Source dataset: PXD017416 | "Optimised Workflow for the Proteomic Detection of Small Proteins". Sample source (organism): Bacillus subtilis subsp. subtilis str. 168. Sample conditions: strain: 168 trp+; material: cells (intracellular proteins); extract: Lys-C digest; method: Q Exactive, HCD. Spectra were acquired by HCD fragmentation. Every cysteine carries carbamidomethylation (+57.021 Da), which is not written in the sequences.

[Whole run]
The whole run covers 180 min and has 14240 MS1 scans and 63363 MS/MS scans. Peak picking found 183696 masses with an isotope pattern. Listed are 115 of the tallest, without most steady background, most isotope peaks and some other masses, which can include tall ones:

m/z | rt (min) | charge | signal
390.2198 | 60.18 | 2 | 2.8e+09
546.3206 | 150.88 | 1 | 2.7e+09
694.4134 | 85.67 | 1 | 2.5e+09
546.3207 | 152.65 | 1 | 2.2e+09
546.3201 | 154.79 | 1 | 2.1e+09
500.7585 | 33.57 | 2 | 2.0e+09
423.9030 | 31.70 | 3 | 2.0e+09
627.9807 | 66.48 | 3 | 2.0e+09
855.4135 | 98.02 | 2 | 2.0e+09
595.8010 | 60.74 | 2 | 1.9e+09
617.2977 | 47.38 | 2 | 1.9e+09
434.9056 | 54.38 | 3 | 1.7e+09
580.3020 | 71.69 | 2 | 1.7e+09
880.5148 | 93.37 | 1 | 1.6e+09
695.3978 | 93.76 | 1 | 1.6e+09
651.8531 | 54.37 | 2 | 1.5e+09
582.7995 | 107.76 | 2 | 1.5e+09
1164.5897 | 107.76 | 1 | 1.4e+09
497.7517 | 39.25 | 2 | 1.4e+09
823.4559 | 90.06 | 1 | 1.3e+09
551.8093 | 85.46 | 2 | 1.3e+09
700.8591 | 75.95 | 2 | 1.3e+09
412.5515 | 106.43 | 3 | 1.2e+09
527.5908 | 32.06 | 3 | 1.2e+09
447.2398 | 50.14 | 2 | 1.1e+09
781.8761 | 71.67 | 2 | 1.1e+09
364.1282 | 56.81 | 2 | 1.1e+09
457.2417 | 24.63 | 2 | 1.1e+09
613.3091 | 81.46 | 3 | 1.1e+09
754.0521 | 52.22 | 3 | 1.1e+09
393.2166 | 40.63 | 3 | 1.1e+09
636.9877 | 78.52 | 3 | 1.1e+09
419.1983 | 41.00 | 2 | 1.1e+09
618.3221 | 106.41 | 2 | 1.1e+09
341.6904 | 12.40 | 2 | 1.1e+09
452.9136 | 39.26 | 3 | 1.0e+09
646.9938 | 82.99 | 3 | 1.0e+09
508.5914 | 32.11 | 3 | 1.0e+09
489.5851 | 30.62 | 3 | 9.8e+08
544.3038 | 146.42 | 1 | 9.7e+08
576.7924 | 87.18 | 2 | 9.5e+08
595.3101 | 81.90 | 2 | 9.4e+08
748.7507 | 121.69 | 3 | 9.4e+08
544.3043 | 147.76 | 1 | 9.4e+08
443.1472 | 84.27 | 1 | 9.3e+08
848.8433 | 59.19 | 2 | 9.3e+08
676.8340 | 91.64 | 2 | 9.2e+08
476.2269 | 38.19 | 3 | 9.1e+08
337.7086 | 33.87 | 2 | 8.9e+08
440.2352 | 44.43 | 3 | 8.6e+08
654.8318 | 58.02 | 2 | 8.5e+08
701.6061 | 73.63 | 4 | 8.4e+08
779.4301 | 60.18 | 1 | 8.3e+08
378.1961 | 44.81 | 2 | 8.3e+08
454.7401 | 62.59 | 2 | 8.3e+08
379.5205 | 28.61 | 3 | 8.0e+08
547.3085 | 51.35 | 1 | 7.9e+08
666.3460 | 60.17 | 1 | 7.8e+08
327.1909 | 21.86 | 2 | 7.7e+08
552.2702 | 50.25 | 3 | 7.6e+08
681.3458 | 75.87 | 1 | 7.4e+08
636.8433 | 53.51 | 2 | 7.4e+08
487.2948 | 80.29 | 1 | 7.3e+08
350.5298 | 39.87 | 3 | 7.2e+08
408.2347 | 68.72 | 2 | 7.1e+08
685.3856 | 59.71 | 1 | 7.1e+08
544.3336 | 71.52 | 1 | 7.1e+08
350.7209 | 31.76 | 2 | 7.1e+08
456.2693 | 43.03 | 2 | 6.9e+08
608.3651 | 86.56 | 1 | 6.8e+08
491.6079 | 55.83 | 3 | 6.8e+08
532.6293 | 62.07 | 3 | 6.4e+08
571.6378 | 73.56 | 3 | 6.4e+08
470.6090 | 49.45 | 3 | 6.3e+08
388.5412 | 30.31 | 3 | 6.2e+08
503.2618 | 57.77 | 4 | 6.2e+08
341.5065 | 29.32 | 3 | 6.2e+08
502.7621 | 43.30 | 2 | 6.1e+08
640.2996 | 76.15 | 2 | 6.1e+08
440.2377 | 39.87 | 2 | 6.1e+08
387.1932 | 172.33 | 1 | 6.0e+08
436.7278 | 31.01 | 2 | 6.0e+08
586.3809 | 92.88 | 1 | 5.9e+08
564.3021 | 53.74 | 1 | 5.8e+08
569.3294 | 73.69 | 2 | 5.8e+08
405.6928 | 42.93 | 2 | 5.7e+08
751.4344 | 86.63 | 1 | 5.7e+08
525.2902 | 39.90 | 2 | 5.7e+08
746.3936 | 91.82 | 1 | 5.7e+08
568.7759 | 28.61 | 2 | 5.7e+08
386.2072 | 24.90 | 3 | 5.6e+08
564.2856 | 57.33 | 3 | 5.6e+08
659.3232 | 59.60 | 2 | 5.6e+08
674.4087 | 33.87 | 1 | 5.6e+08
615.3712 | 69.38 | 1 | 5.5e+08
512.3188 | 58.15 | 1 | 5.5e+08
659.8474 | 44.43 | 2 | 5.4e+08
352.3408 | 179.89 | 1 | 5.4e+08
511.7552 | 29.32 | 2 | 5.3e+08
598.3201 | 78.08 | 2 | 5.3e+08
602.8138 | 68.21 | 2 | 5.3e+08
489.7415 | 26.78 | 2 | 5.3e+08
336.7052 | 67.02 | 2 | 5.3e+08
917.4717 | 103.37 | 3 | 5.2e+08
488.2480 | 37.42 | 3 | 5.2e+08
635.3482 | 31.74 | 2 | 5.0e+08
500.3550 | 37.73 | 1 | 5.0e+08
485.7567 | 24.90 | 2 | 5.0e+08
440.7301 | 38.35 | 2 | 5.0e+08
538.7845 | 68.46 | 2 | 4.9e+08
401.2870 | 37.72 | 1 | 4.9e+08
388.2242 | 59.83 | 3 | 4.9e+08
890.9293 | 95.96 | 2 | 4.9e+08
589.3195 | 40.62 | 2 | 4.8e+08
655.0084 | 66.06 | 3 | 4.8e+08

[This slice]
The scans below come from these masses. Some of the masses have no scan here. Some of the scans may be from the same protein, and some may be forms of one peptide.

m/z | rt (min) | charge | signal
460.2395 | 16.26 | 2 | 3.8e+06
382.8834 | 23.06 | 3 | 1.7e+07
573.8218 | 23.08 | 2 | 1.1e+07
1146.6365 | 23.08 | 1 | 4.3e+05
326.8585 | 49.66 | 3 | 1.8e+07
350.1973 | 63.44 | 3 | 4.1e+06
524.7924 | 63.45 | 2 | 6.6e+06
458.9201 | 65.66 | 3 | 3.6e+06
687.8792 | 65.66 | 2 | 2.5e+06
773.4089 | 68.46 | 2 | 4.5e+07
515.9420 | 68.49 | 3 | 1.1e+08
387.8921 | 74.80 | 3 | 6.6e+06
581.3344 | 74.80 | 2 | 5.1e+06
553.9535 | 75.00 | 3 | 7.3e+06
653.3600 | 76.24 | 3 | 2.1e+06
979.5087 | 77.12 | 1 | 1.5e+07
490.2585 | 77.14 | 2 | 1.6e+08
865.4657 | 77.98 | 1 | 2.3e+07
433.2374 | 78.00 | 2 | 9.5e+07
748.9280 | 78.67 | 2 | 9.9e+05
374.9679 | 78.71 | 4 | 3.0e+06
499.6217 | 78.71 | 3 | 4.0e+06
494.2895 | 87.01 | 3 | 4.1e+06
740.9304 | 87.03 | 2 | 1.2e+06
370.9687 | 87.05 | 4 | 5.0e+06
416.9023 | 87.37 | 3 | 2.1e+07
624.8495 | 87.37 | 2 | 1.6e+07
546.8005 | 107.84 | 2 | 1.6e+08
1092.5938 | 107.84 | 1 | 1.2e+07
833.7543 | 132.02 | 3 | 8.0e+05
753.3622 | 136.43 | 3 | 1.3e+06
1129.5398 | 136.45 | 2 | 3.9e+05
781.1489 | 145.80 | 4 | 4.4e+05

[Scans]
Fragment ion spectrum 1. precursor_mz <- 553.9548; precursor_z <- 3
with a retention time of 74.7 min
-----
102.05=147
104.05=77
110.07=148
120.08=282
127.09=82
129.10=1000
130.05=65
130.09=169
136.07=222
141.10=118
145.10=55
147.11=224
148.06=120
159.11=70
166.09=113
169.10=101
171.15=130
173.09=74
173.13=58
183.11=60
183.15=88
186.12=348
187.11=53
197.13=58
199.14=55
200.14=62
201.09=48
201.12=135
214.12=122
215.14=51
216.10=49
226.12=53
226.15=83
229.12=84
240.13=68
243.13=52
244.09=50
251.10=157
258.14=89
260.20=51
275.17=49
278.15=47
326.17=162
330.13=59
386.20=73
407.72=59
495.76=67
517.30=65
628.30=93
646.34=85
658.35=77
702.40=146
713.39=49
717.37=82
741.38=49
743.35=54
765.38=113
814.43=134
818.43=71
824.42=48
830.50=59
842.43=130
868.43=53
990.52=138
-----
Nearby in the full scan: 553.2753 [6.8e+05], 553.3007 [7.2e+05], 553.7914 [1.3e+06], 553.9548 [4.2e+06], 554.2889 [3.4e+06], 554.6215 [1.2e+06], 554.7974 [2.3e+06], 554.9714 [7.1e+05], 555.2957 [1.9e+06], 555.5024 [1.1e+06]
Best candidate: NEIRDLTTAEIEQK
Confidence: near certain
Identified fragments:
129.10 y1-H2O
147.11 y1
130.09 y1-NH3
102.05 imm. E
842.43 b7
628.30 b5
258.14 y2-NH3
646.34 y5
717.37 y6
386.20 y3-H2O
818.43 y7
517.30 y4
244.09 b2
741.38 b6
275.17 y2
713.39 a6
216.10 a2
824.42 b7-H2O

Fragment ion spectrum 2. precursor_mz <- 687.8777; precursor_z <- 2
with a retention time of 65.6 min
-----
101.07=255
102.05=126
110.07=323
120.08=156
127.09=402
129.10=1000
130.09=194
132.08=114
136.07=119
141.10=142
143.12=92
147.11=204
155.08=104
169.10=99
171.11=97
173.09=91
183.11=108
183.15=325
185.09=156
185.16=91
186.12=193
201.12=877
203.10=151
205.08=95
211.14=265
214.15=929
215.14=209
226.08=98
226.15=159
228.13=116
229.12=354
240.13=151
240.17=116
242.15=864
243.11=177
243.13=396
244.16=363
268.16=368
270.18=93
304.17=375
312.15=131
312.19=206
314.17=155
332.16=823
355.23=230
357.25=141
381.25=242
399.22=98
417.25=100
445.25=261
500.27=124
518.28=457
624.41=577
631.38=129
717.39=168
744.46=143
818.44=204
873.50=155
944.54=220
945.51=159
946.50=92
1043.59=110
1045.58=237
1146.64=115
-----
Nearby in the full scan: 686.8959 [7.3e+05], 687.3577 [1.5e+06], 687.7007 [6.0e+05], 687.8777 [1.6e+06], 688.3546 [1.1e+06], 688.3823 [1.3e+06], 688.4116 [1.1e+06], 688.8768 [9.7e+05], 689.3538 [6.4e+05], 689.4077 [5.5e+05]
Best candidate: DLTTAEIEQKVK
Confidence: near certain
Identified fragments:
129.10 y1-H2O
201.12 a2
229.12 b2
101.07 imm. Q
1045.58 y9
944.54 y8
147.11 y1
130.09 y1-NH3
873.50 y7
744.46 y6
357.25 y3-NH3
312.15 b3-H2O
631.38 y5
102.05 imm. E
1146.64 y10

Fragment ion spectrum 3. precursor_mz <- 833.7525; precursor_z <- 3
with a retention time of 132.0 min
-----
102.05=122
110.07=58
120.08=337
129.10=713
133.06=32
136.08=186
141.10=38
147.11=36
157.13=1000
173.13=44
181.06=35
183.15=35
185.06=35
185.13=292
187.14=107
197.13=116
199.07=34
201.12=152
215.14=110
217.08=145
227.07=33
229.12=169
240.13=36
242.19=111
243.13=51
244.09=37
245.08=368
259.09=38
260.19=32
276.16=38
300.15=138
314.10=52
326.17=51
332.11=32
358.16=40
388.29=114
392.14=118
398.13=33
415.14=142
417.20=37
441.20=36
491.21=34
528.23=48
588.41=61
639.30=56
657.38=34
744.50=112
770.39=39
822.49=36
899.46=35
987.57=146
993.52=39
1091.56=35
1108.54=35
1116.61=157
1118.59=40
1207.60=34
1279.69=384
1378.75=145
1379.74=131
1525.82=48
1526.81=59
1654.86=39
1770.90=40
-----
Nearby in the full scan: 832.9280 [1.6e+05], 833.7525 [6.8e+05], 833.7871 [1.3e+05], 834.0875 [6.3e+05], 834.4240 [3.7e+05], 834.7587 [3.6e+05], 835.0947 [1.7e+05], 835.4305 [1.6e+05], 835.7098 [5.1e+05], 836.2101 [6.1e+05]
Best candidate: AIDESTIDEFVYENEGVSLKLK
Confidence: near certain
Identified fragments:
157.13 a2
129.10 y1-H2O
1279.69 y11
245.08 int DE
120.08 imm. F
185.13 b2
136.08 imm. Y
229.12 int ID
1116.61 y10
201.12 int SL
987.57 y9
217.08 int ES
1378.75 y12
300.15 b3
102.05 imm. E
392.14 int DEF
197.13 int TI-H2O
388.29 y3
744.50 y7
242.19 y2-H2O
215.14 int TI
187.14 int TI-CO
588.41 y5
1526.81 y13 isotope
314.10 int DES-H2O
1525.82 y13
173.13 int SL-CO
358.16 int IDE
1654.86 y14
244.09 int EN
417.20 int STID
147.11 y1
199.07 int ES-H2O
491.21 int DEFV
227.07 int DE-H2O
260.19 y2
332.11 int DES

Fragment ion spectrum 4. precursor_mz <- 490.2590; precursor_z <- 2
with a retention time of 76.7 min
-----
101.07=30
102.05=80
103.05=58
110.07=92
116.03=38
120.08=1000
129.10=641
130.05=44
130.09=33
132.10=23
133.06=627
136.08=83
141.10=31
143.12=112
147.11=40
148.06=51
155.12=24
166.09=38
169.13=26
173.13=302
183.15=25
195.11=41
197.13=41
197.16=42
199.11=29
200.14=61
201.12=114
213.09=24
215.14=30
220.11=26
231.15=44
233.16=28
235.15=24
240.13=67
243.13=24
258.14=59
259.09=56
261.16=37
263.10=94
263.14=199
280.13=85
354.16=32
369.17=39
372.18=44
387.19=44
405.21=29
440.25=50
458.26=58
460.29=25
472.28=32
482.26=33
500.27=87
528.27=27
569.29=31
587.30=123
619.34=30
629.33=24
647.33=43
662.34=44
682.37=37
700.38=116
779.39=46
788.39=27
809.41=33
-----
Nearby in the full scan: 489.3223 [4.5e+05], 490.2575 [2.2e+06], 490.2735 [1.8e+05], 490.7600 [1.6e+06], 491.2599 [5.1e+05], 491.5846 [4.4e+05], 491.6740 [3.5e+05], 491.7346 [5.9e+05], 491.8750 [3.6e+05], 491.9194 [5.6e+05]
Best candidate: SLKEELFN
Confidence: near certain
Identified fragments:
120.08 imm. F
133.06 y1
173.13 a2
587.30 b5
700.38 b6
201.12 b2
263.10 y2-NH3
500.27 int LKEE
280.13 y2
102.05 imm. E
240.13 int KE-H2O
258.14 int KE
458.26 b4
259.09 int EE
440.25 b4-H2O
779.39 y6
387.19 int KEE
372.18 int EEL
369.17 int KEE-H2O
116.03 y1-NH3
682.37 b6-H2O
261.16 int LF
354.16 int EEL-H2O
569.29 b5-H2O
215.14 int EL-CO
233.16 int LF-CO
243.13 int EL

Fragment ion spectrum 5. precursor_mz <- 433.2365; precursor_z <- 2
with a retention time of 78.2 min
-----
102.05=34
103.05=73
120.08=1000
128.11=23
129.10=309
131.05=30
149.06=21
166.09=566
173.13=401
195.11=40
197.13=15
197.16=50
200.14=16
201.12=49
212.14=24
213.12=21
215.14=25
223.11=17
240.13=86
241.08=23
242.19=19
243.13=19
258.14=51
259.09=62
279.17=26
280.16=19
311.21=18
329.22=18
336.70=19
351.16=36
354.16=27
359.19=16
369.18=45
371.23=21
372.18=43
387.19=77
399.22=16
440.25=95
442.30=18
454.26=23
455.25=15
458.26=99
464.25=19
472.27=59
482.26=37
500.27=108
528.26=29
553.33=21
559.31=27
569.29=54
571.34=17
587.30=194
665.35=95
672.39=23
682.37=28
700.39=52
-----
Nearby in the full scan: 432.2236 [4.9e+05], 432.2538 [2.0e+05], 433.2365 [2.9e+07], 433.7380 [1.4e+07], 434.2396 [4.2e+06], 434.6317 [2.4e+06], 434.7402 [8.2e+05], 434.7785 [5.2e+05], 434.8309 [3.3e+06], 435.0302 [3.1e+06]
Against scan 4, this peptide measures about 114.05 Da lighter. Recurring here: scan 4's b2, b4, b5 and b6. Shifted by that mass: that scan's y2 to 166.09 (y1 here), y6 to 665.35 (y5 here).
Best candidate: SLKEELF
Confidence: very likely
Identified fragments:
120.08 imm. F
166.09 y1
173.13 a2
587.30 b5
500.27 int LKEE
458.26 b4
440.25 b4-H2O
665.35 y5
240.13 int KE-H2O
387.19 int KEE
259.09 int EE
569.29 b5-H2O
700.39 b6
258.14 int KE
201.12 b2
369.18 int KEE-H2O
372.18 int EEL
102.05 imm. E
682.37 b6-H2O
354.16 int EEL-H2O
559.31 a5
279.17 y2
215.14 int EL-CO
241.08 int EE-H2O
672.39 a6
371.23 int LKE
243.13 int EL
242.19 int LK
311.21 b3-H2O
329.22 b3

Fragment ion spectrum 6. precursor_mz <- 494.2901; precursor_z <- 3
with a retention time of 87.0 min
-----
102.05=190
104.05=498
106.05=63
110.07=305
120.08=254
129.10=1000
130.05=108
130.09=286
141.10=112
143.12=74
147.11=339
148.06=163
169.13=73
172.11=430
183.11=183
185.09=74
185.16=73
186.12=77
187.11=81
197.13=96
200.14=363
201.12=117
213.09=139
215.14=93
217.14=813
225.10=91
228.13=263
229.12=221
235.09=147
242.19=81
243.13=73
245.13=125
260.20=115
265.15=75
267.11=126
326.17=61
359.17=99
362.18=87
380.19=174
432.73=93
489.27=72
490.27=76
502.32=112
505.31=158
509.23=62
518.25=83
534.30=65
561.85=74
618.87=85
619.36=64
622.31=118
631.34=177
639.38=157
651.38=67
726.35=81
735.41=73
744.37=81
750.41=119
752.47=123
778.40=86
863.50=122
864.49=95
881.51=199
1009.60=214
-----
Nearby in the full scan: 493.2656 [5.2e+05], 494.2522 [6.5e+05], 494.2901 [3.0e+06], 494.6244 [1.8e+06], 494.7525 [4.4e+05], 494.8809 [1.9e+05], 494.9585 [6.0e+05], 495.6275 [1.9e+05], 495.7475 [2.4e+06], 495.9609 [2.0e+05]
Best candidate: MLNIKEIHELIK
Confidence: near certain
Identified fragments:
129.10 y1-H2O
217.14 a2
104.05 imm. M
147.11 y1
110.07 imm. H
130.09 y1-NH3
1009.60 y8
881.51 y7
102.05 imm. E
380.19 int EIH
505.31 y8++
639.38 y5
245.13 b2
752.47 y6
863.50 y7-H2O
260.20 y2
502.32 y4
359.17 b3
864.49 y7-NH3
362.18 int EIH-H2O
618.87 y10++
242.19 y2-H2O
490.27 b8++
561.85 y9++
509.23 int EIHE

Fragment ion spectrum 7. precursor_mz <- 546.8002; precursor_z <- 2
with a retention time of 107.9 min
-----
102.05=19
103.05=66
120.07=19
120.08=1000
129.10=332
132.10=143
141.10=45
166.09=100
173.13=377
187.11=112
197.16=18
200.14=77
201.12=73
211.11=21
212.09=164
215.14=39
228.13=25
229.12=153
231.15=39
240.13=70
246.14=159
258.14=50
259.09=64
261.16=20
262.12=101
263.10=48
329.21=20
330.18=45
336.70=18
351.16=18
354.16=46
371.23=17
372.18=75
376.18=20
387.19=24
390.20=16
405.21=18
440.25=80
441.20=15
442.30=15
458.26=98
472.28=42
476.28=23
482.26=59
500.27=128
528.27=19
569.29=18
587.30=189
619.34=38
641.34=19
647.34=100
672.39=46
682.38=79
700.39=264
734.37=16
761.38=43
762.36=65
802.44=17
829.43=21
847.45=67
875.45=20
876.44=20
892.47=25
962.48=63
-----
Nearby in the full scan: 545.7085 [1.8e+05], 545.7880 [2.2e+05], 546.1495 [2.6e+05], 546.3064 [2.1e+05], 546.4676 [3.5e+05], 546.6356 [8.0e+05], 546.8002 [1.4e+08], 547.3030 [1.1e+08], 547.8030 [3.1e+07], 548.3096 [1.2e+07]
Compared with scan 4, this peptide measures about 113.08 Da heavier. Shared peaks include scan 4's b2, b4, b5 and b6. Moved by the same mass: scan 4's y1 to 246.14 (y2 here), y6 to 892.47 (y7 here).
Best candidate: SLKEELFNL
Confidence: near certain
Identified fragments:
120.08 imm. F
173.13 a2
700.39 b6
587.30 b5
246.14 y2
229.12 y2-NH3
132.10 y1
500.27 int LKEE
262.12 int FN
458.26 b4
440.25 b4-H2O
682.38 b6-H2O
372.18 int EEL
201.12 b2
240.13 int KE-H2O
847.45 b7
259.09 int EE
258.14 int KE
672.39 a6
354.16 int EEL-H2O
228.13 y2-H2O
892.47 y7
387.19 int KEE
875.45 y7-NH3
376.18 y3-NH3
329.21 b3
261.16 int LF
102.05 imm. E
569.29 b5-H2O
371.23 int LKE
390.20 int ELF

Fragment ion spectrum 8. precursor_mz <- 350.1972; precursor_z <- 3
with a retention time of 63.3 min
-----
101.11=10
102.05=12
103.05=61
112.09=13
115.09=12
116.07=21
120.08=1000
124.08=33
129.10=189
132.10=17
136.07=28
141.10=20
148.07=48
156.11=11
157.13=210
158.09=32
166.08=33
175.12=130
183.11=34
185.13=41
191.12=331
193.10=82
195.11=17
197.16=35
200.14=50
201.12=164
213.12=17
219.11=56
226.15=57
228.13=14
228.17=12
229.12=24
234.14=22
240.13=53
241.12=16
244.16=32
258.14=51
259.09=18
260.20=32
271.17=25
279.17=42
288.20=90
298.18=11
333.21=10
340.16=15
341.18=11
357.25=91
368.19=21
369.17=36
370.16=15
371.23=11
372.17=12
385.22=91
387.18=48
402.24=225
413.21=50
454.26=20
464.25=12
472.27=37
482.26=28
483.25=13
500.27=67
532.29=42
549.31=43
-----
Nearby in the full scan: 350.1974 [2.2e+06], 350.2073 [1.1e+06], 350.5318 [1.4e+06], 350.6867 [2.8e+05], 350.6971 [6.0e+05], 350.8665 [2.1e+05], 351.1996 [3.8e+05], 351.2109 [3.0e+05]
Best candidate: KEELFNLR
Confidence: near certain
Identified fragments:
120.08 imm. F
402.24 y3
175.12 y1
385.22 y3-NH3
288.20 y2
500.27 b4
240.13 b2-H2O
258.14 b2
200.14 int NL-CO
387.18 b3
549.31 y4
532.29 y4-NH3
472.27 a4
369.17 b3-H2O
158.09 y1-NH3
482.26 b4-H2O
271.17 y2-NH3
259.09 int EE
241.12 b2-NH3
370.16 b3-NH3
228.13 int NL
112.09 imm. R-NH3
102.05 imm. E
372.17 int EEL
101.11 a1

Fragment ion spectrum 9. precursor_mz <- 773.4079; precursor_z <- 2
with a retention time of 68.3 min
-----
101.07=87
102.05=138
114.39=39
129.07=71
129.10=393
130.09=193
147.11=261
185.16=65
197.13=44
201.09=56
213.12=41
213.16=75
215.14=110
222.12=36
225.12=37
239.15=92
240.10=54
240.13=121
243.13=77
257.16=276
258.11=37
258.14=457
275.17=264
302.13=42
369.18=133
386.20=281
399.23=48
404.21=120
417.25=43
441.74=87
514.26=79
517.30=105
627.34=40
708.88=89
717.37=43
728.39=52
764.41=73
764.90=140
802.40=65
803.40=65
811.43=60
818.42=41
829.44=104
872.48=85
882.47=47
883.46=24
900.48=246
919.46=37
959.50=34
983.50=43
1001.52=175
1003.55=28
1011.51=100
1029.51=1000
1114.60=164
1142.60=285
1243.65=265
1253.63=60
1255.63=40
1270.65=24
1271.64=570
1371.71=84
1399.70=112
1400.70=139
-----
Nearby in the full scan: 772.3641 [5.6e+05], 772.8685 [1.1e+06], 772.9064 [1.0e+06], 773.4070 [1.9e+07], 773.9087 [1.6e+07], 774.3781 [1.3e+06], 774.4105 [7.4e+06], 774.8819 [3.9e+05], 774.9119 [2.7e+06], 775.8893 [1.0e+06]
Against scan 1, the neutral mass is about 114.04 Da lighter. Recurring here: scan 1's y1, y2, y4, y6 and y7. Moved by the same mass: scan 1's b5 to 514.26 (b4 here), b6 to 627.34 (b5 here), b7 to 728.39 (b6 here).
Best candidate: EIRDLTTAEIEQK
Confidence: near certain
Identified fragments:
1029.51 b9
1271.64 b11
258.14 y2-NH3
129.10 y1-H2O
1142.60 b10
386.20 y3-H2O
257.16 y2-H2O
1243.65 a11
275.17 y2
147.11 y1
900.48 b8
130.09 y1-NH3
1001.52 a9
1114.60 a10
764.90 p-NH3++
1400.70 b12 isotope
102.05 a1
404.21 y3
1399.70 b12
215.14 a2
517.30 y4
829.44 b7
1011.51 b9-H2O
708.88 y12++
101.07 imm. Q
441.74 b8-H2O++
872.48 a8
1371.71 a12
514.26 b4
243.13 b2
764.41 p-H2O++
1253.63 b11-H2O
811.43 b7-H2O
201.09 int AE
240.10 int EQ-H2O
728.39 b6
399.23 b3
882.47 b8-H2O
717.37 y6
302.13 int TAE
818.42 y7
627.34 b5
225.12 b2-H2O
919.46 y8
258.11 int EQ
883.46 b8-NH3

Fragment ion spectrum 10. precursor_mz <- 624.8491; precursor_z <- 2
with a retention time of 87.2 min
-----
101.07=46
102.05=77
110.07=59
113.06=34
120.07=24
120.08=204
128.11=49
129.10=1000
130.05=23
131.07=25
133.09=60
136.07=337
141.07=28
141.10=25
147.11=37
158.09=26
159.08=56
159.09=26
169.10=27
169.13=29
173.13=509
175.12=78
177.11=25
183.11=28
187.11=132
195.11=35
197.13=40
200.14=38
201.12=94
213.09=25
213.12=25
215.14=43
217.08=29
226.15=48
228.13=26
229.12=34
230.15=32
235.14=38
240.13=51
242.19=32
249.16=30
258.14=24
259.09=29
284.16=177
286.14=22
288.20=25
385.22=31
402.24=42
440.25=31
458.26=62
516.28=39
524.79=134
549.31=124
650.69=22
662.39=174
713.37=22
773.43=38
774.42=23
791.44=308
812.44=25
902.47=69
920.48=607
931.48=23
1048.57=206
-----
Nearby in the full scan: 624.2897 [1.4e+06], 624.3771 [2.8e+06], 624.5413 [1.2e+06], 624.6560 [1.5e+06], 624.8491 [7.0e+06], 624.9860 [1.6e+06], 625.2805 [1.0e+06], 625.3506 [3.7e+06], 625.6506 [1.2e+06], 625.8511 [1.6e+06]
Against scan 7, this peptide measures about 156.10 Da heavier. Recurring here: scan 7's b2 and b4. Moved by the same mass: that scan's y1 to 288.20 (y2 here), y2 to 402.24 (y3 here), y7 to 1048.57 (y8 here).
Best candidate: SLKEELFNLR
Confidence: near certain
Identified fragments:
920.48 y7
173.13 a2
791.44 y6
1048.57 y8
120.08 imm. F
662.39 y5
524.79 y8++
549.31 y4
201.12 b2
175.12 y1
102.05 imm. E
902.47 y7-H2O
458.26 b4
240.13 int KE-H2O
402.24 y3
516.28 y8-NH3++
200.14 int NL-CO
773.43 y6-H2O
242.19 int LK
230.15 int KE-CO
440.25 b4-H2O
385.22 y3-NH3
259.09 int EE
183.11 b2-H2O
158.09 y1-NH3
228.13 int NL
288.20 y2
258.14 int KE

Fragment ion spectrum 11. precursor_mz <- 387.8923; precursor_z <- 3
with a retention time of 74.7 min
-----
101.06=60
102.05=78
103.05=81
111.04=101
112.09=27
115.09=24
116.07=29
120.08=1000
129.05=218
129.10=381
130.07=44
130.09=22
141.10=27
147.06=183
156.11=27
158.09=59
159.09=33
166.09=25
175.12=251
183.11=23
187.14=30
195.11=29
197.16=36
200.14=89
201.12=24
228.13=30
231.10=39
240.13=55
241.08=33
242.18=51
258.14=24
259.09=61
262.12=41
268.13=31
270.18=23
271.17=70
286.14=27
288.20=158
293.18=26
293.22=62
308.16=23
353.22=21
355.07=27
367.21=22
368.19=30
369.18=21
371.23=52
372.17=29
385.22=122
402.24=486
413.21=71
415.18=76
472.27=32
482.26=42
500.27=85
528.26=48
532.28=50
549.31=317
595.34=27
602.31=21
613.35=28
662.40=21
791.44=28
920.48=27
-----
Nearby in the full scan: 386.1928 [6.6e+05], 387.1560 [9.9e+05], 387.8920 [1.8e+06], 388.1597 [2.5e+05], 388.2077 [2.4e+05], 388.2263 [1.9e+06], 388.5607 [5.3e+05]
Against scan 10, this peptide measures about 87.03 Da lighter. Recurring here: scan 10's y1, y2, y3, y4, y5, y6 and y7. Shifted by that mass: scan 10's b4 to 371.23 (b3 here).
Best candidate: LKEELFNLR
Confidence: near certain
Identified fragments:
120.08 imm. F
402.24 y3
549.31 y4
175.12 y1
288.20 y2
385.22 y3-NH3
200.14 int NL-CO
500.27 b4
102.05 imm. E
271.17 y2-NH3
259.09 int EE
158.09 y1-NH3
240.13 int KE-H2O
371.23 b3
242.18 b2
532.28 y4-NH3
482.26 b4-H2O
262.12 int FN
231.10 int EE-CO
241.08 int EE-H2O
472.27 a4
228.13 int NL
372.17 int EEL
613.35 b5
791.44 y6
920.48 y7
112.09 imm. R-NH3
595.34 b5-H2O
258.14 int KE
353.22 b3-H2O
662.40 y5

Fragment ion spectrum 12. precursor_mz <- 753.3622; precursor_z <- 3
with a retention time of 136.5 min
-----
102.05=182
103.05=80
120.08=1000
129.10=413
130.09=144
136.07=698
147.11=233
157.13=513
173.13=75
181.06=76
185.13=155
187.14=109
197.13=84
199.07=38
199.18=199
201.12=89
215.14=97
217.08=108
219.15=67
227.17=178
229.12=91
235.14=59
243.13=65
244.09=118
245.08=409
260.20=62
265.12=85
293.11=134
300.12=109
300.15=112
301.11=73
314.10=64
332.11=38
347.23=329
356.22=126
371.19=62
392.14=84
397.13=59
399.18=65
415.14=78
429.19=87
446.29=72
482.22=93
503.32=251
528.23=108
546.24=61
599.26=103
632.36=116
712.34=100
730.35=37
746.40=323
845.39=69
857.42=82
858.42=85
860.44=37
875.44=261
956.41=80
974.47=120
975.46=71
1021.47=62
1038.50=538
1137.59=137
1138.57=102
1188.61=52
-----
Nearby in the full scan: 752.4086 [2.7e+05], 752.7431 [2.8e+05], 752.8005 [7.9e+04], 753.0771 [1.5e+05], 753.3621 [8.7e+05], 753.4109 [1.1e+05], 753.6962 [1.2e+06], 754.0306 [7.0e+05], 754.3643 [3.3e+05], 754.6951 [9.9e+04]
Against scan 3, the neutral mass is about 241.17 Da lighter. Shared peaks include scan 3's b2, b3, y1 and y2. Shifted by that mass: that scan's y5 to 347.23 (y3 here), y7 to 503.32 (y5 here), y9 to 746.40 (y7 here), y10 to 875.44 (y8 here), y11 to 1038.50 (y9 here).
Best candidate: AIDESTIDEFVYENEGVSLK
Confidence: near certain
Identified fragments:
120.08 imm. F
136.07 imm. Y
1038.50 y9
157.13 a2
129.10 y1-H2O
245.08 int DE
347.23 y3
746.40 y7
875.44 y8
503.32 y5
147.11 y1
102.05 imm. E
185.13 b2
130.09 y1-NH3
293.11 int YE
244.09 int EN
632.36 y6
300.15 b3
217.08 int ES
599.26 b6-H2O
215.14 y4-NH3++
229.12 int ID
201.12 int SL
429.19 b4
265.12 int YE-CO
858.42 y8-NH3
392.14 int DEF
857.42 y8-H2O
956.41 b9-H2O
173.13 int SL-CO
301.11 int NEG
446.29 y4
845.39 b8
314.10 int DES-H2O
260.20 y2
1021.47 y9-NH3
332.11 int DES
199.07 int ES-H2O
730.35 b7

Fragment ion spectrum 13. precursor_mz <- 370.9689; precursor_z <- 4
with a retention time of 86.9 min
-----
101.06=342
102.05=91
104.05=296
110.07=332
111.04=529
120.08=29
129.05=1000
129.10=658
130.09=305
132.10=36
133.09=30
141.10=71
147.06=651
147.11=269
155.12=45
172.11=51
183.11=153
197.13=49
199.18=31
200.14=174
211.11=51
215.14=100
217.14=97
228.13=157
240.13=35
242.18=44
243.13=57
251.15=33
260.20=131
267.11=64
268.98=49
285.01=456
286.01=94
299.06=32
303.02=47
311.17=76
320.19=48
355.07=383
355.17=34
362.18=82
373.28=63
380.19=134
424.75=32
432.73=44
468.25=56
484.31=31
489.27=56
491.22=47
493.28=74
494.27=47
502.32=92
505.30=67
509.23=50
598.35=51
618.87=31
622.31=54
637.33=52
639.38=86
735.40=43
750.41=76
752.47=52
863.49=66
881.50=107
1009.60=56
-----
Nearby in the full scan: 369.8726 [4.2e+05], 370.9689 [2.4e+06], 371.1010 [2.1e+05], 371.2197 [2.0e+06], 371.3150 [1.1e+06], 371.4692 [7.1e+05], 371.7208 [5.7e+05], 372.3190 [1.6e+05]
Same neutral mass as scan 6, in a different charge state and at about the same time. The peaks in common include that scan's y2, y4, y5, y6, y7, y8, y8++ and y10++.
Best candidate: MLNIKEIHELIK
Confidence: near certain
Identified fragments:
129.10 y1-H2O
110.07 imm. H
130.09 y1-NH3
104.05 imm. M
147.11 y1
380.19 int EIH
260.20 y2
881.50 y7
217.14 a2
502.32 y4
102.05 imm. E
639.38 y5
362.18 int EIH-H2O
493.28 int IHEL
505.30 y8++
863.49 y7-H2O
373.28 y3
1009.60 y8
752.47 y6
320.19 y5++
242.18 y2-H2O
618.87 y10++
484.31 y4-H2O

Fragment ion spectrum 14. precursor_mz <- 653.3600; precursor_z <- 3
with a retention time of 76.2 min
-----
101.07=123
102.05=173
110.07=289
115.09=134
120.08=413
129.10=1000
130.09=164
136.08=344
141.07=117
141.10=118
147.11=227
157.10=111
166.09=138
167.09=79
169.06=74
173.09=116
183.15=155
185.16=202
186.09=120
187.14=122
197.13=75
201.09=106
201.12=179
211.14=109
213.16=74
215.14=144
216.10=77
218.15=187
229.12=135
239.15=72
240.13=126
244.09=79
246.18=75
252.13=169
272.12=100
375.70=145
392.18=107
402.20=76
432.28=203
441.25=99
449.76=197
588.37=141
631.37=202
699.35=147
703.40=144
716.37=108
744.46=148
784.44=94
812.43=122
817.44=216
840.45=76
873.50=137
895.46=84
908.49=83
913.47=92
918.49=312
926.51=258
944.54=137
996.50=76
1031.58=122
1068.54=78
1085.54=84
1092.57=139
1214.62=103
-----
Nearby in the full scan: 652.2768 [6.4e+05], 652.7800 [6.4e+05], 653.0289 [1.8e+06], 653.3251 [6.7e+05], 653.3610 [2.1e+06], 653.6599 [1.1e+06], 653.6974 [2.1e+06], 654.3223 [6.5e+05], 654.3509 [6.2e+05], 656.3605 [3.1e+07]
Relative to scan 2, this peptide measures about 583.32 Da heavier. The peaks in common include scan 2's y1, y5, y6, y7 and y8. Moved by the same mass: scan 2's b2 to 812.43 (b7 here).
Best candidate: ANEIRDLTTAEIEQKVK
Confidence: very likely
Identified fragments:
129.10 y1-H2O
147.11 y1
631.37 y5
102.05 imm. E
130.09 y1-NH3
744.46 y6
699.35 b6
873.50 y7
944.54 y8
101.07 imm. Q
812.43 b7
186.09 b2
1214.62 b11
913.47 b8
895.46 b8-H2O
1085.54 b10
1068.54 b10-NH3
996.50 b9-H2O
246.18 y2
169.06 b2-NH3

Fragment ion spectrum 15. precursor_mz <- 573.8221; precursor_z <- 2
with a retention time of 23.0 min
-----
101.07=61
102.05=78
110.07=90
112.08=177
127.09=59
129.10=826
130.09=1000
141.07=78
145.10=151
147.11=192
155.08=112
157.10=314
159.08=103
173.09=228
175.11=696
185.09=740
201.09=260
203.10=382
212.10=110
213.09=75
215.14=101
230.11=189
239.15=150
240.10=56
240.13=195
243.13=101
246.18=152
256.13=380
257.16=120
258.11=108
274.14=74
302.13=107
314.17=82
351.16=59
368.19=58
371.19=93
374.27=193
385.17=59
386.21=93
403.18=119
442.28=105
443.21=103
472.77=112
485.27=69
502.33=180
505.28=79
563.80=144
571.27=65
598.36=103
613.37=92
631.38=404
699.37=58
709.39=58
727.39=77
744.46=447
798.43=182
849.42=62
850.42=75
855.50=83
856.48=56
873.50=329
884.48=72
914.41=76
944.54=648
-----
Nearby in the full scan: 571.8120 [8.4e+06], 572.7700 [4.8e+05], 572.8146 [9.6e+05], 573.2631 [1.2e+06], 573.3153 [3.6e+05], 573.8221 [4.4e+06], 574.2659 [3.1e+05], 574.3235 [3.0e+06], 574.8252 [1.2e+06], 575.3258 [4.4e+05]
Relative to scan 2, this peptide measures about 228.11 Da lighter. Shared peaks include that scan's y1, y5, y6, y7 and y8.
Best candidate: TTAEIEQKVK
Confidence: near certain
Identified fragments:
130.09 y1-NH3
129.10 y1-H2O
185.09 b2-H2O
175.11 a2
944.54 y8
744.46 y6
631.38 y5
203.10 b2
256.13 b3-H2O
873.50 y7
201.09 int AE
173.09 int TA
374.27 y3
147.11 y1
230.11 int EQ-CO
502.33 y4
246.18 y2
145.10 int TA-CO
257.16 int QK
403.18 b4
155.08 int TA-H2O
472.77 y8++
258.11 int EQ
302.13 int TAE
443.21 int AEIE
215.14 int EI-CO
243.13 int EI
371.19 int IEQ
613.37 y5-H2O
855.50 y7-H2O
314.17 int AEI
102.05 imm. E
274.14 b3
485.27 int EQKV
101.07 imm. Q
385.17 b4-H2O
240.10 int EQ-H2O

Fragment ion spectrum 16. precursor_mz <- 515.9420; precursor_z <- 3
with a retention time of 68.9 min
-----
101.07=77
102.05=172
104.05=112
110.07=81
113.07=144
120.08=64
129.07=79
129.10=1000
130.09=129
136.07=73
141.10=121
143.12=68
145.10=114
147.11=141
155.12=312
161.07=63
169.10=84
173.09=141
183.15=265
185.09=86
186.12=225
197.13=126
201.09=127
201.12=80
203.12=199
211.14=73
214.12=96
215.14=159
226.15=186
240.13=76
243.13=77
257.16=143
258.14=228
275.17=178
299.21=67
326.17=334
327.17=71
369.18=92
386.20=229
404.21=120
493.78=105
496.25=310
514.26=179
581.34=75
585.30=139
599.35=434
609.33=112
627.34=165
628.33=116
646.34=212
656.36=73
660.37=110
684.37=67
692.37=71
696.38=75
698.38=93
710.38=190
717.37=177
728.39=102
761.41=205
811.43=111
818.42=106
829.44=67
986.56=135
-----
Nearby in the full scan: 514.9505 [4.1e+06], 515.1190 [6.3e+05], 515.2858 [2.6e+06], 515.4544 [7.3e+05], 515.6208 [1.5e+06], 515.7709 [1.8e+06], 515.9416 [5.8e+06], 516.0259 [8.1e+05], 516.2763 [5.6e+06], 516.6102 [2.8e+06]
The same neutral mass as scan 9, at another charge. Recurring here: that scan's b5, b6, b7, y1, y2, y3, y6 and y7.
Best candidate: EIRDLTTAEIEQK
Confidence: near certain
Identified fragments:
129.10 y1-H2O
599.35 a5
496.25 b4-H2O
386.20 y3-H2O
258.14 y2-NH3
646.34 y5
710.38 b6-H2O
514.26 b4
275.17 y2
717.37 y6
102.05 a1
627.34 b5
215.14 a2
257.16 y2-H2O
147.11 y1
130.09 y1-NH3
404.21 y3
609.33 b5-H2O
811.43 b7-H2O
818.42 y7
728.39 b6
101.07 imm. Q
243.13 b2
829.44 b7

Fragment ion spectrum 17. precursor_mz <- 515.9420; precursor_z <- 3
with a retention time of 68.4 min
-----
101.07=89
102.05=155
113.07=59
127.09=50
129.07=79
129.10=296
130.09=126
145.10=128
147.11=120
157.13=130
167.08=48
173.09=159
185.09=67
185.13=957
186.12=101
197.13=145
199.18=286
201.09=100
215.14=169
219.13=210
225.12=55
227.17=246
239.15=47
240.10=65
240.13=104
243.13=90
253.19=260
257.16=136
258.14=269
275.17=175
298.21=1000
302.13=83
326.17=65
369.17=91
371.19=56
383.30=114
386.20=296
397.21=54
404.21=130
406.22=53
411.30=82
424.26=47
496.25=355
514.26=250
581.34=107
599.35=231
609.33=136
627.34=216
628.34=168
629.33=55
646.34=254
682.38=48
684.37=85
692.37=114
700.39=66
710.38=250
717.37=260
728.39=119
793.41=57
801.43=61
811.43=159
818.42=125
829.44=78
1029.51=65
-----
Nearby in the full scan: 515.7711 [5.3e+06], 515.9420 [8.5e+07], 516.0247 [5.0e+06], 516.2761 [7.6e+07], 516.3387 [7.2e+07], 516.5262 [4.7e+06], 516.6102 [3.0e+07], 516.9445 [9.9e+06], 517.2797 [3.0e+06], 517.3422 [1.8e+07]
Same precursor as scan 16. The peaks in common include scan 16's b6, b7, y1, y2, y3, y5, y6 and y7.
Best candidate: EIRDLTTAEIEQK
Confidence: near certain
Identified fragments:
496.25 b4-H2O
129.10 y1-H2O
386.20 y3-H2O
258.14 y2-NH3
717.37 y6
646.34 y5
514.26 b4
710.38 b6-H2O
599.35 a5
627.34 b5
275.17 y2
215.14 a2
811.43 b7-H2O
102.05 a1
257.16 y2-H2O
609.33 b5-H2O
404.21 y3
130.09 y1-NH3
818.42 y7
147.11 y1
728.39 b6
243.13 b2
101.07 imm. Q
302.13 int TAE
829.44 b7
700.39 a6
1029.51 b9
371.19 int IEQ
225.12 b2-H2O
406.22 b7-H2O++

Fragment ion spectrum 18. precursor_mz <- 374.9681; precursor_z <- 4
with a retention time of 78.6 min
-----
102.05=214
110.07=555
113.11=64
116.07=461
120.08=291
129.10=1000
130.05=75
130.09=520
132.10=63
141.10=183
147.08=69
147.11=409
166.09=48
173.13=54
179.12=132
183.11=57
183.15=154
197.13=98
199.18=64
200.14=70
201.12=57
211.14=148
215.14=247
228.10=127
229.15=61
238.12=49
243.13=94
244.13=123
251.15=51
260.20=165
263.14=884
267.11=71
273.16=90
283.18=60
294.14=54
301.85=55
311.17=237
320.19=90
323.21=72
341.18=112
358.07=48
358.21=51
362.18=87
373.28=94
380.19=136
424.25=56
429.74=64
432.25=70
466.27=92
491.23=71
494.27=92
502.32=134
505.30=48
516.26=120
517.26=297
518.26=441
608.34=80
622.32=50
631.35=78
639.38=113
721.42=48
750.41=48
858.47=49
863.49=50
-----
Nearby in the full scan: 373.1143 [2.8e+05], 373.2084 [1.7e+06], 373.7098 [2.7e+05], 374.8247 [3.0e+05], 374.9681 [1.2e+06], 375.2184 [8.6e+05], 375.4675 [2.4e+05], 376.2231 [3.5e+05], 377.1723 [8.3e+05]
Compared with scan 6, the neutral mass is about 15.99 Da heavier. The peaks in common include that scan's y1, y2, y4, y5 and y8++.
Best candidate: M[Oxidation]LNIKEIHELIK
Confidence: near certain
Identified fragments:
129.10 y1-H2O
110.07 imm. H
130.09 y1-NH3
147.11 y1
311.17 b3-CH4SO
102.05 imm. E
260.20 y2
380.19 int EIH
502.32 y4
639.38 y5
197.13 b2-CH4SO
373.28 y3
320.19 y5++
362.18 int EIH-H2O
432.25 y7-H2O++
429.74 b7++
424.25 b4-CH4SO
863.49 y7-H2O
858.47 b7
505.30 y8++

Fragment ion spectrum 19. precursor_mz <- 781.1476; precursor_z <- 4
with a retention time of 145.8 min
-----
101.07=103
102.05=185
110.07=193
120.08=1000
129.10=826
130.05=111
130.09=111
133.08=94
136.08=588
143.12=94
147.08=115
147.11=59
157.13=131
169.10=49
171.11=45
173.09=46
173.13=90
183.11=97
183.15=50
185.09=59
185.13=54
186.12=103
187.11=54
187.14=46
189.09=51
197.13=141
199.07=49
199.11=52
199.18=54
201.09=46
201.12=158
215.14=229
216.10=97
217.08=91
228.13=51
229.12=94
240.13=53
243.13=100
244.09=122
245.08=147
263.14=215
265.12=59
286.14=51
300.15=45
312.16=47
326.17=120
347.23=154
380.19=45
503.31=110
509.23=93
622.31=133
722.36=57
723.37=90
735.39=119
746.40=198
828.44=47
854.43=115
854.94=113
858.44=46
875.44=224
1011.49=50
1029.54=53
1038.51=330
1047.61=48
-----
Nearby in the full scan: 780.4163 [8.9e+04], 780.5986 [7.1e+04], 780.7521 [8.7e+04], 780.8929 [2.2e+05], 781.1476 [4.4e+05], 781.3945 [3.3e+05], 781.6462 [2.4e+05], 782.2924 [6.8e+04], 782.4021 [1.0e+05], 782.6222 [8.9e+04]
Best candidate: EIHELIKAIDESTIDEFVYENEGVSLK at M+1
Confidence: near certain
Identified fragments:
120.08 imm. F
129.10 y1-H2O
136.08 imm. Y
1038.51 y9
215.14 a2
875.44 y8
263.14 int VY
746.40 y7
110.07 imm. H
102.05 a1
201.12 int SL
347.23 y3
245.08 int DE
622.31 b5
157.13 int AI-CO
244.09 int EN
735.39 b6
854.43 b15++
130.09 y1-NH3
503.31 y5
243.13 b2
183.11 int SL-H2O
216.10 int EN-CO
229.12 int ID
509.23 b4
217.08 int ES
173.13 int SL-CO
147.11 y1
187.11 int VS
185.13 int AI
286.14 int EGV
189.09 int ST
169.10 int VS-H2O
199.07 int ES-H2O
1047.61 b9
380.19 b3
300.15 int AID

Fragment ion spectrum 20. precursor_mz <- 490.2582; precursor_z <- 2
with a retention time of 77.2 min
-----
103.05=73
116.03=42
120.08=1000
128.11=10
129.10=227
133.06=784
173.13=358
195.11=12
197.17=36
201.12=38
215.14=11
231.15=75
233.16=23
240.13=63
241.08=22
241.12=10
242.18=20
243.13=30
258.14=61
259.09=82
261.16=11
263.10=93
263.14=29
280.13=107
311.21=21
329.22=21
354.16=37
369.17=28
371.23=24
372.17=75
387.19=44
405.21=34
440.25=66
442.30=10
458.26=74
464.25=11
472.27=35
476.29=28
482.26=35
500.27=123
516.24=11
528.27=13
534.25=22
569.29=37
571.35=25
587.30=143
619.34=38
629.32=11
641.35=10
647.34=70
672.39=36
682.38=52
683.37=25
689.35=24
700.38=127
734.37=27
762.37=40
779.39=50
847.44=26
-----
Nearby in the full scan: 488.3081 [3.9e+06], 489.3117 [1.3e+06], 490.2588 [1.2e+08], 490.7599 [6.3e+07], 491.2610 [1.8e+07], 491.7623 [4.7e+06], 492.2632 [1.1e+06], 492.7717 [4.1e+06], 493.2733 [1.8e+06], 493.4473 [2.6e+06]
The same precursor as scan 4. Shared peaks include scan 4's b2, b4, b5, b6, y1, y2 and y6.
Best candidate: SLKEELFN
Confidence: near certain
Identified fragments:
120.08 imm. F
133.06 y1
173.13 a2
587.30 b5
700.38 b6
500.27 int LKEE
280.13 y2
263.10 y2-NH3
259.09 int EE
372.17 int EEL
458.26 b4
440.25 b4-H2O
240.13 int KE-H2O
258.14 int KE
682.38 b6-H2O
779.39 y6
387.19 int KEE
116.03 y1-NH3
762.37 y6-NH3
201.12 b2
354.16 int EEL-H2O
569.29 b5-H2O
672.39 a6
243.13 int EL
369.17 int KEE-H2O
847.44 b7
371.23 int LKE
233.16 int LF-CO
241.08 int EE-H2O
311.21 b3-H2O
329.22 b3
242.18 int LK
261.16 int LF
215.14 int EL-CO

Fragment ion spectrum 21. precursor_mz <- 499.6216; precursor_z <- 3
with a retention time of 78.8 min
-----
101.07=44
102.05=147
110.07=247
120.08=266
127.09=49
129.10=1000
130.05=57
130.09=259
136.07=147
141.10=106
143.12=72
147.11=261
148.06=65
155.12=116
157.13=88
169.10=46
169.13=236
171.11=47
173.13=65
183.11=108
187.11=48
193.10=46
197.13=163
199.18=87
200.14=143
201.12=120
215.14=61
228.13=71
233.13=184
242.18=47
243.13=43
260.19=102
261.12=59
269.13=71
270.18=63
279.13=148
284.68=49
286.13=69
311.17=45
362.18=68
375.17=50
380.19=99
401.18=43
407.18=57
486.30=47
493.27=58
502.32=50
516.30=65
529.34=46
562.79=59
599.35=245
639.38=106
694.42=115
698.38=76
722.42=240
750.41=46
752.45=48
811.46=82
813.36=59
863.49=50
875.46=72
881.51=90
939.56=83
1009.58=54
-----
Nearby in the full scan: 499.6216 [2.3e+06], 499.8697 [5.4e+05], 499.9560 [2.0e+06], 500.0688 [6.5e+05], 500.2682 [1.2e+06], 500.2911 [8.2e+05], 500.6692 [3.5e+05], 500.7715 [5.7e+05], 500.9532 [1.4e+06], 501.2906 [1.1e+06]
The same neutral mass as scan 18, in a different charge state and at about the same time. Recurring here: that scan's y1, y2, y4 and y5.
Best candidate: M[Oxidation]LNIKEIHELIK
Confidence: near certain
Identified fragments:
129.10 y1-H2O
147.11 y1
130.09 y1-NH3
110.07 imm. H
233.13 a2
197.13 b2-CH4SO
102.05 imm. E
639.38 y5
260.19 y2
380.19 int EIH
362.18 int EIH-H2O
261.12 b2
562.79 b9++
493.27 int IHEL
375.17 b3
863.49 y7-H2O
502.32 y4
242.18 y2-H2O
311.17 b3-CH4SO

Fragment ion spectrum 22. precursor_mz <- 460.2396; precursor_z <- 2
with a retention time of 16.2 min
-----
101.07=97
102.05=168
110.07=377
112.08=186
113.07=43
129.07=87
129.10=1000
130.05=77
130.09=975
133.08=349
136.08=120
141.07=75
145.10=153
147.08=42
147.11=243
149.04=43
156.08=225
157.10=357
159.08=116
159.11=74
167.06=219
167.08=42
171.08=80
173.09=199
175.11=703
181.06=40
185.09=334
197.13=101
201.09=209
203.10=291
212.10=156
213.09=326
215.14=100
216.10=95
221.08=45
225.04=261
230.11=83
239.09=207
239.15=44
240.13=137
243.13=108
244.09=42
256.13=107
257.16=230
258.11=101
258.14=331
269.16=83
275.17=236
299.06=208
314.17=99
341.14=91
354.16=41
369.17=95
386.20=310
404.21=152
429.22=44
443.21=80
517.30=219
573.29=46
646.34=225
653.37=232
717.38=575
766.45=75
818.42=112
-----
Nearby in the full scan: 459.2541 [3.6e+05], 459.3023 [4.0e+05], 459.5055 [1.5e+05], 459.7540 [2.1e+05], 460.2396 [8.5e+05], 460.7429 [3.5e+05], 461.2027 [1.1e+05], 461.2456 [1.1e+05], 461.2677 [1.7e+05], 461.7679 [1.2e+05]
Compared with scan 15, the neutral mass is about 227.16 Da lighter. Recurring here: that scan's b2 and y1. Shifted by that mass: that scan's y4 to 275.17 (y2 here), y5 to 404.21 (y3 here), y6 to 517.30 (y4 here), y7 to 646.34 (y5 here), y8 to 717.38 (y6 here).
Best candidate: TTAEIEQK
Confidence: near certain
Identified fragments:
129.10 y1-H2O
130.09 y1-NH3
175.11 a2
717.38 y6
185.09 b2-H2O
258.14 y2-NH3
386.20 y3-H2O
203.10 b2
147.11 y1
275.17 y2
257.16 y2-H2O
646.34 y5
517.30 y4
102.05 imm. E
404.21 y3
818.42 y7
256.13 b3-H2O
314.17 int AEI
101.07 imm. Q
443.21 int AEIE

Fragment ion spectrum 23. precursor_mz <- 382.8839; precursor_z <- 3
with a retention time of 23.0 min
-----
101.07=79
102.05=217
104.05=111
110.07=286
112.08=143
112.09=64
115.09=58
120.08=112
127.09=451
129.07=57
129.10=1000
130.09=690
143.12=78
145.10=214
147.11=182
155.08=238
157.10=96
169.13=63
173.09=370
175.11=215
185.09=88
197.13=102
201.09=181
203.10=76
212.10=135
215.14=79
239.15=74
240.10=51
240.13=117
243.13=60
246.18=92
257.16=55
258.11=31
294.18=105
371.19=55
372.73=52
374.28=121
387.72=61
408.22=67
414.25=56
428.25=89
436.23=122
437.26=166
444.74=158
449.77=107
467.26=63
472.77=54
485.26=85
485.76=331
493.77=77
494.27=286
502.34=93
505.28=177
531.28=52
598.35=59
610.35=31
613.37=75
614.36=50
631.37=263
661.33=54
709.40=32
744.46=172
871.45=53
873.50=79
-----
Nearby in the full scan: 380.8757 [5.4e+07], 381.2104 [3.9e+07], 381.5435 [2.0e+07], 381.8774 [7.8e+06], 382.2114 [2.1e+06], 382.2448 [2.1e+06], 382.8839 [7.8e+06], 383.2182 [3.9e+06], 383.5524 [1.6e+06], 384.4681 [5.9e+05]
Same neutral mass as scan 15, in a different charge state and at about the same time. The peaks in common include scan 15's y1, y2, y3, y4, y5, y6, y7 and y8++.
Best candidate: TTAEIEQKVK
Confidence: near certain
Identified fragments:
129.10 y1-H2O
130.09 y1-NH3
631.37 y5
102.05 imm. E
175.11 a2
147.11 y1
744.46 y6
437.26 y7++
374.28 y3
502.34 y4
246.18 y2
428.25 y7-H2O++
185.09 b2-H2O
873.50 y7
101.07 imm. Q
203.10 b2
613.37 y5-H2O
371.19 int IEQ
472.77 y8++
372.73 y6++

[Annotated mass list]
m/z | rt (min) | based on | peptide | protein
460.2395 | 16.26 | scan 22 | TTAEIEQK | rpmC
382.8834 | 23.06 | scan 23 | TTAEIEQKVK | rpmC
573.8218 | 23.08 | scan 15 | TTAEIEQKVK | rpmC
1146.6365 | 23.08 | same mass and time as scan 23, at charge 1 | TTAEIEQKVK | rpmC
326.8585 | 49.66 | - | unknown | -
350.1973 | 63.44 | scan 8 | KEELFNLR | rpmC
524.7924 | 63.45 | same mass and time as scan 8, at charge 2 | KEELFNLR | rpmC
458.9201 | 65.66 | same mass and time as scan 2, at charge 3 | DLTTAEIEQKVK | rpmC
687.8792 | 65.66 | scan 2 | DLTTAEIEQKVK | rpmC
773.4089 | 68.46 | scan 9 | EIRDLTTAEIEQK | rpmC
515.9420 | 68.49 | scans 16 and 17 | EIRDLTTAEIEQK | rpmC
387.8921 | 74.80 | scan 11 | LKEELFNLR | rpmC
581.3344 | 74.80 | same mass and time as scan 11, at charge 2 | LKEELFNLR | rpmC
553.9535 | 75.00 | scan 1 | NEIRDLTTAEIEQK | rpmC
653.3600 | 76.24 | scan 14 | ANEIRDLTTAEIEQKVK | rpmC
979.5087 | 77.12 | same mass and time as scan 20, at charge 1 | SLKEELFN | rpmC
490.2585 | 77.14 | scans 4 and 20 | SLKEELFN | rpmC
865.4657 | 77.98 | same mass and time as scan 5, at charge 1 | SLKEELF | rpmC
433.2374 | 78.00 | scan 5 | SLKEELF | rpmC
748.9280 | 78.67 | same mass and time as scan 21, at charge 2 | M[Oxidation]LNIKEIHELIK | accB
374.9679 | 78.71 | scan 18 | M[Oxidation]LNIKEIHELIK | accB
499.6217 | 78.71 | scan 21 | M[Oxidation]LNIKEIHELIK | accB
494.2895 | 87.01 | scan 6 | MLNIKEIHELIK | accB
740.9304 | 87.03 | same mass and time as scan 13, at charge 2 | MLNIKEIHELIK | accB
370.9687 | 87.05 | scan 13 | MLNIKEIHELIK | accB
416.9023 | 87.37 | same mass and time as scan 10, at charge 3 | SLKEELFNLR | rpmC
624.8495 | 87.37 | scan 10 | SLKEELFNLR | rpmC
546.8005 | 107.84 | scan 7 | SLKEELFNL | rpmC
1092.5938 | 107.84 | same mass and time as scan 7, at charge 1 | SLKEELFNL | rpmC
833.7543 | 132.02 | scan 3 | AIDESTIDEFVYENEGVSLKLK | accB
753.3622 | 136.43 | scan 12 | AIDESTIDEFVYENEGVSLK | accB
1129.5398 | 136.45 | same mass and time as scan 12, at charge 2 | AIDESTIDEFVYENEGVSLK | accB
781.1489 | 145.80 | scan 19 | EIHELIKAIDESTIDEFVYENEGVSLK at M+1 | accB

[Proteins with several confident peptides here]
- Scans 1, 2, 4, 5, 7, 8, 9, 10, 11, 14, 15, 16, 17, 20, 22 and 23: 12 peptides of Large ribosomal subunit protein uL29 (rpmC, P12873). These scans cover residues 3-29 of its 66 residues.
- Scans 3, 6, 12, 13, 18, 19 and 21: 4 peptides of Biotin carboxyl carrier protein of acetyl-CoA carboxylase (accB, P49786). These scans cover residues 1-34 of its 159 residues.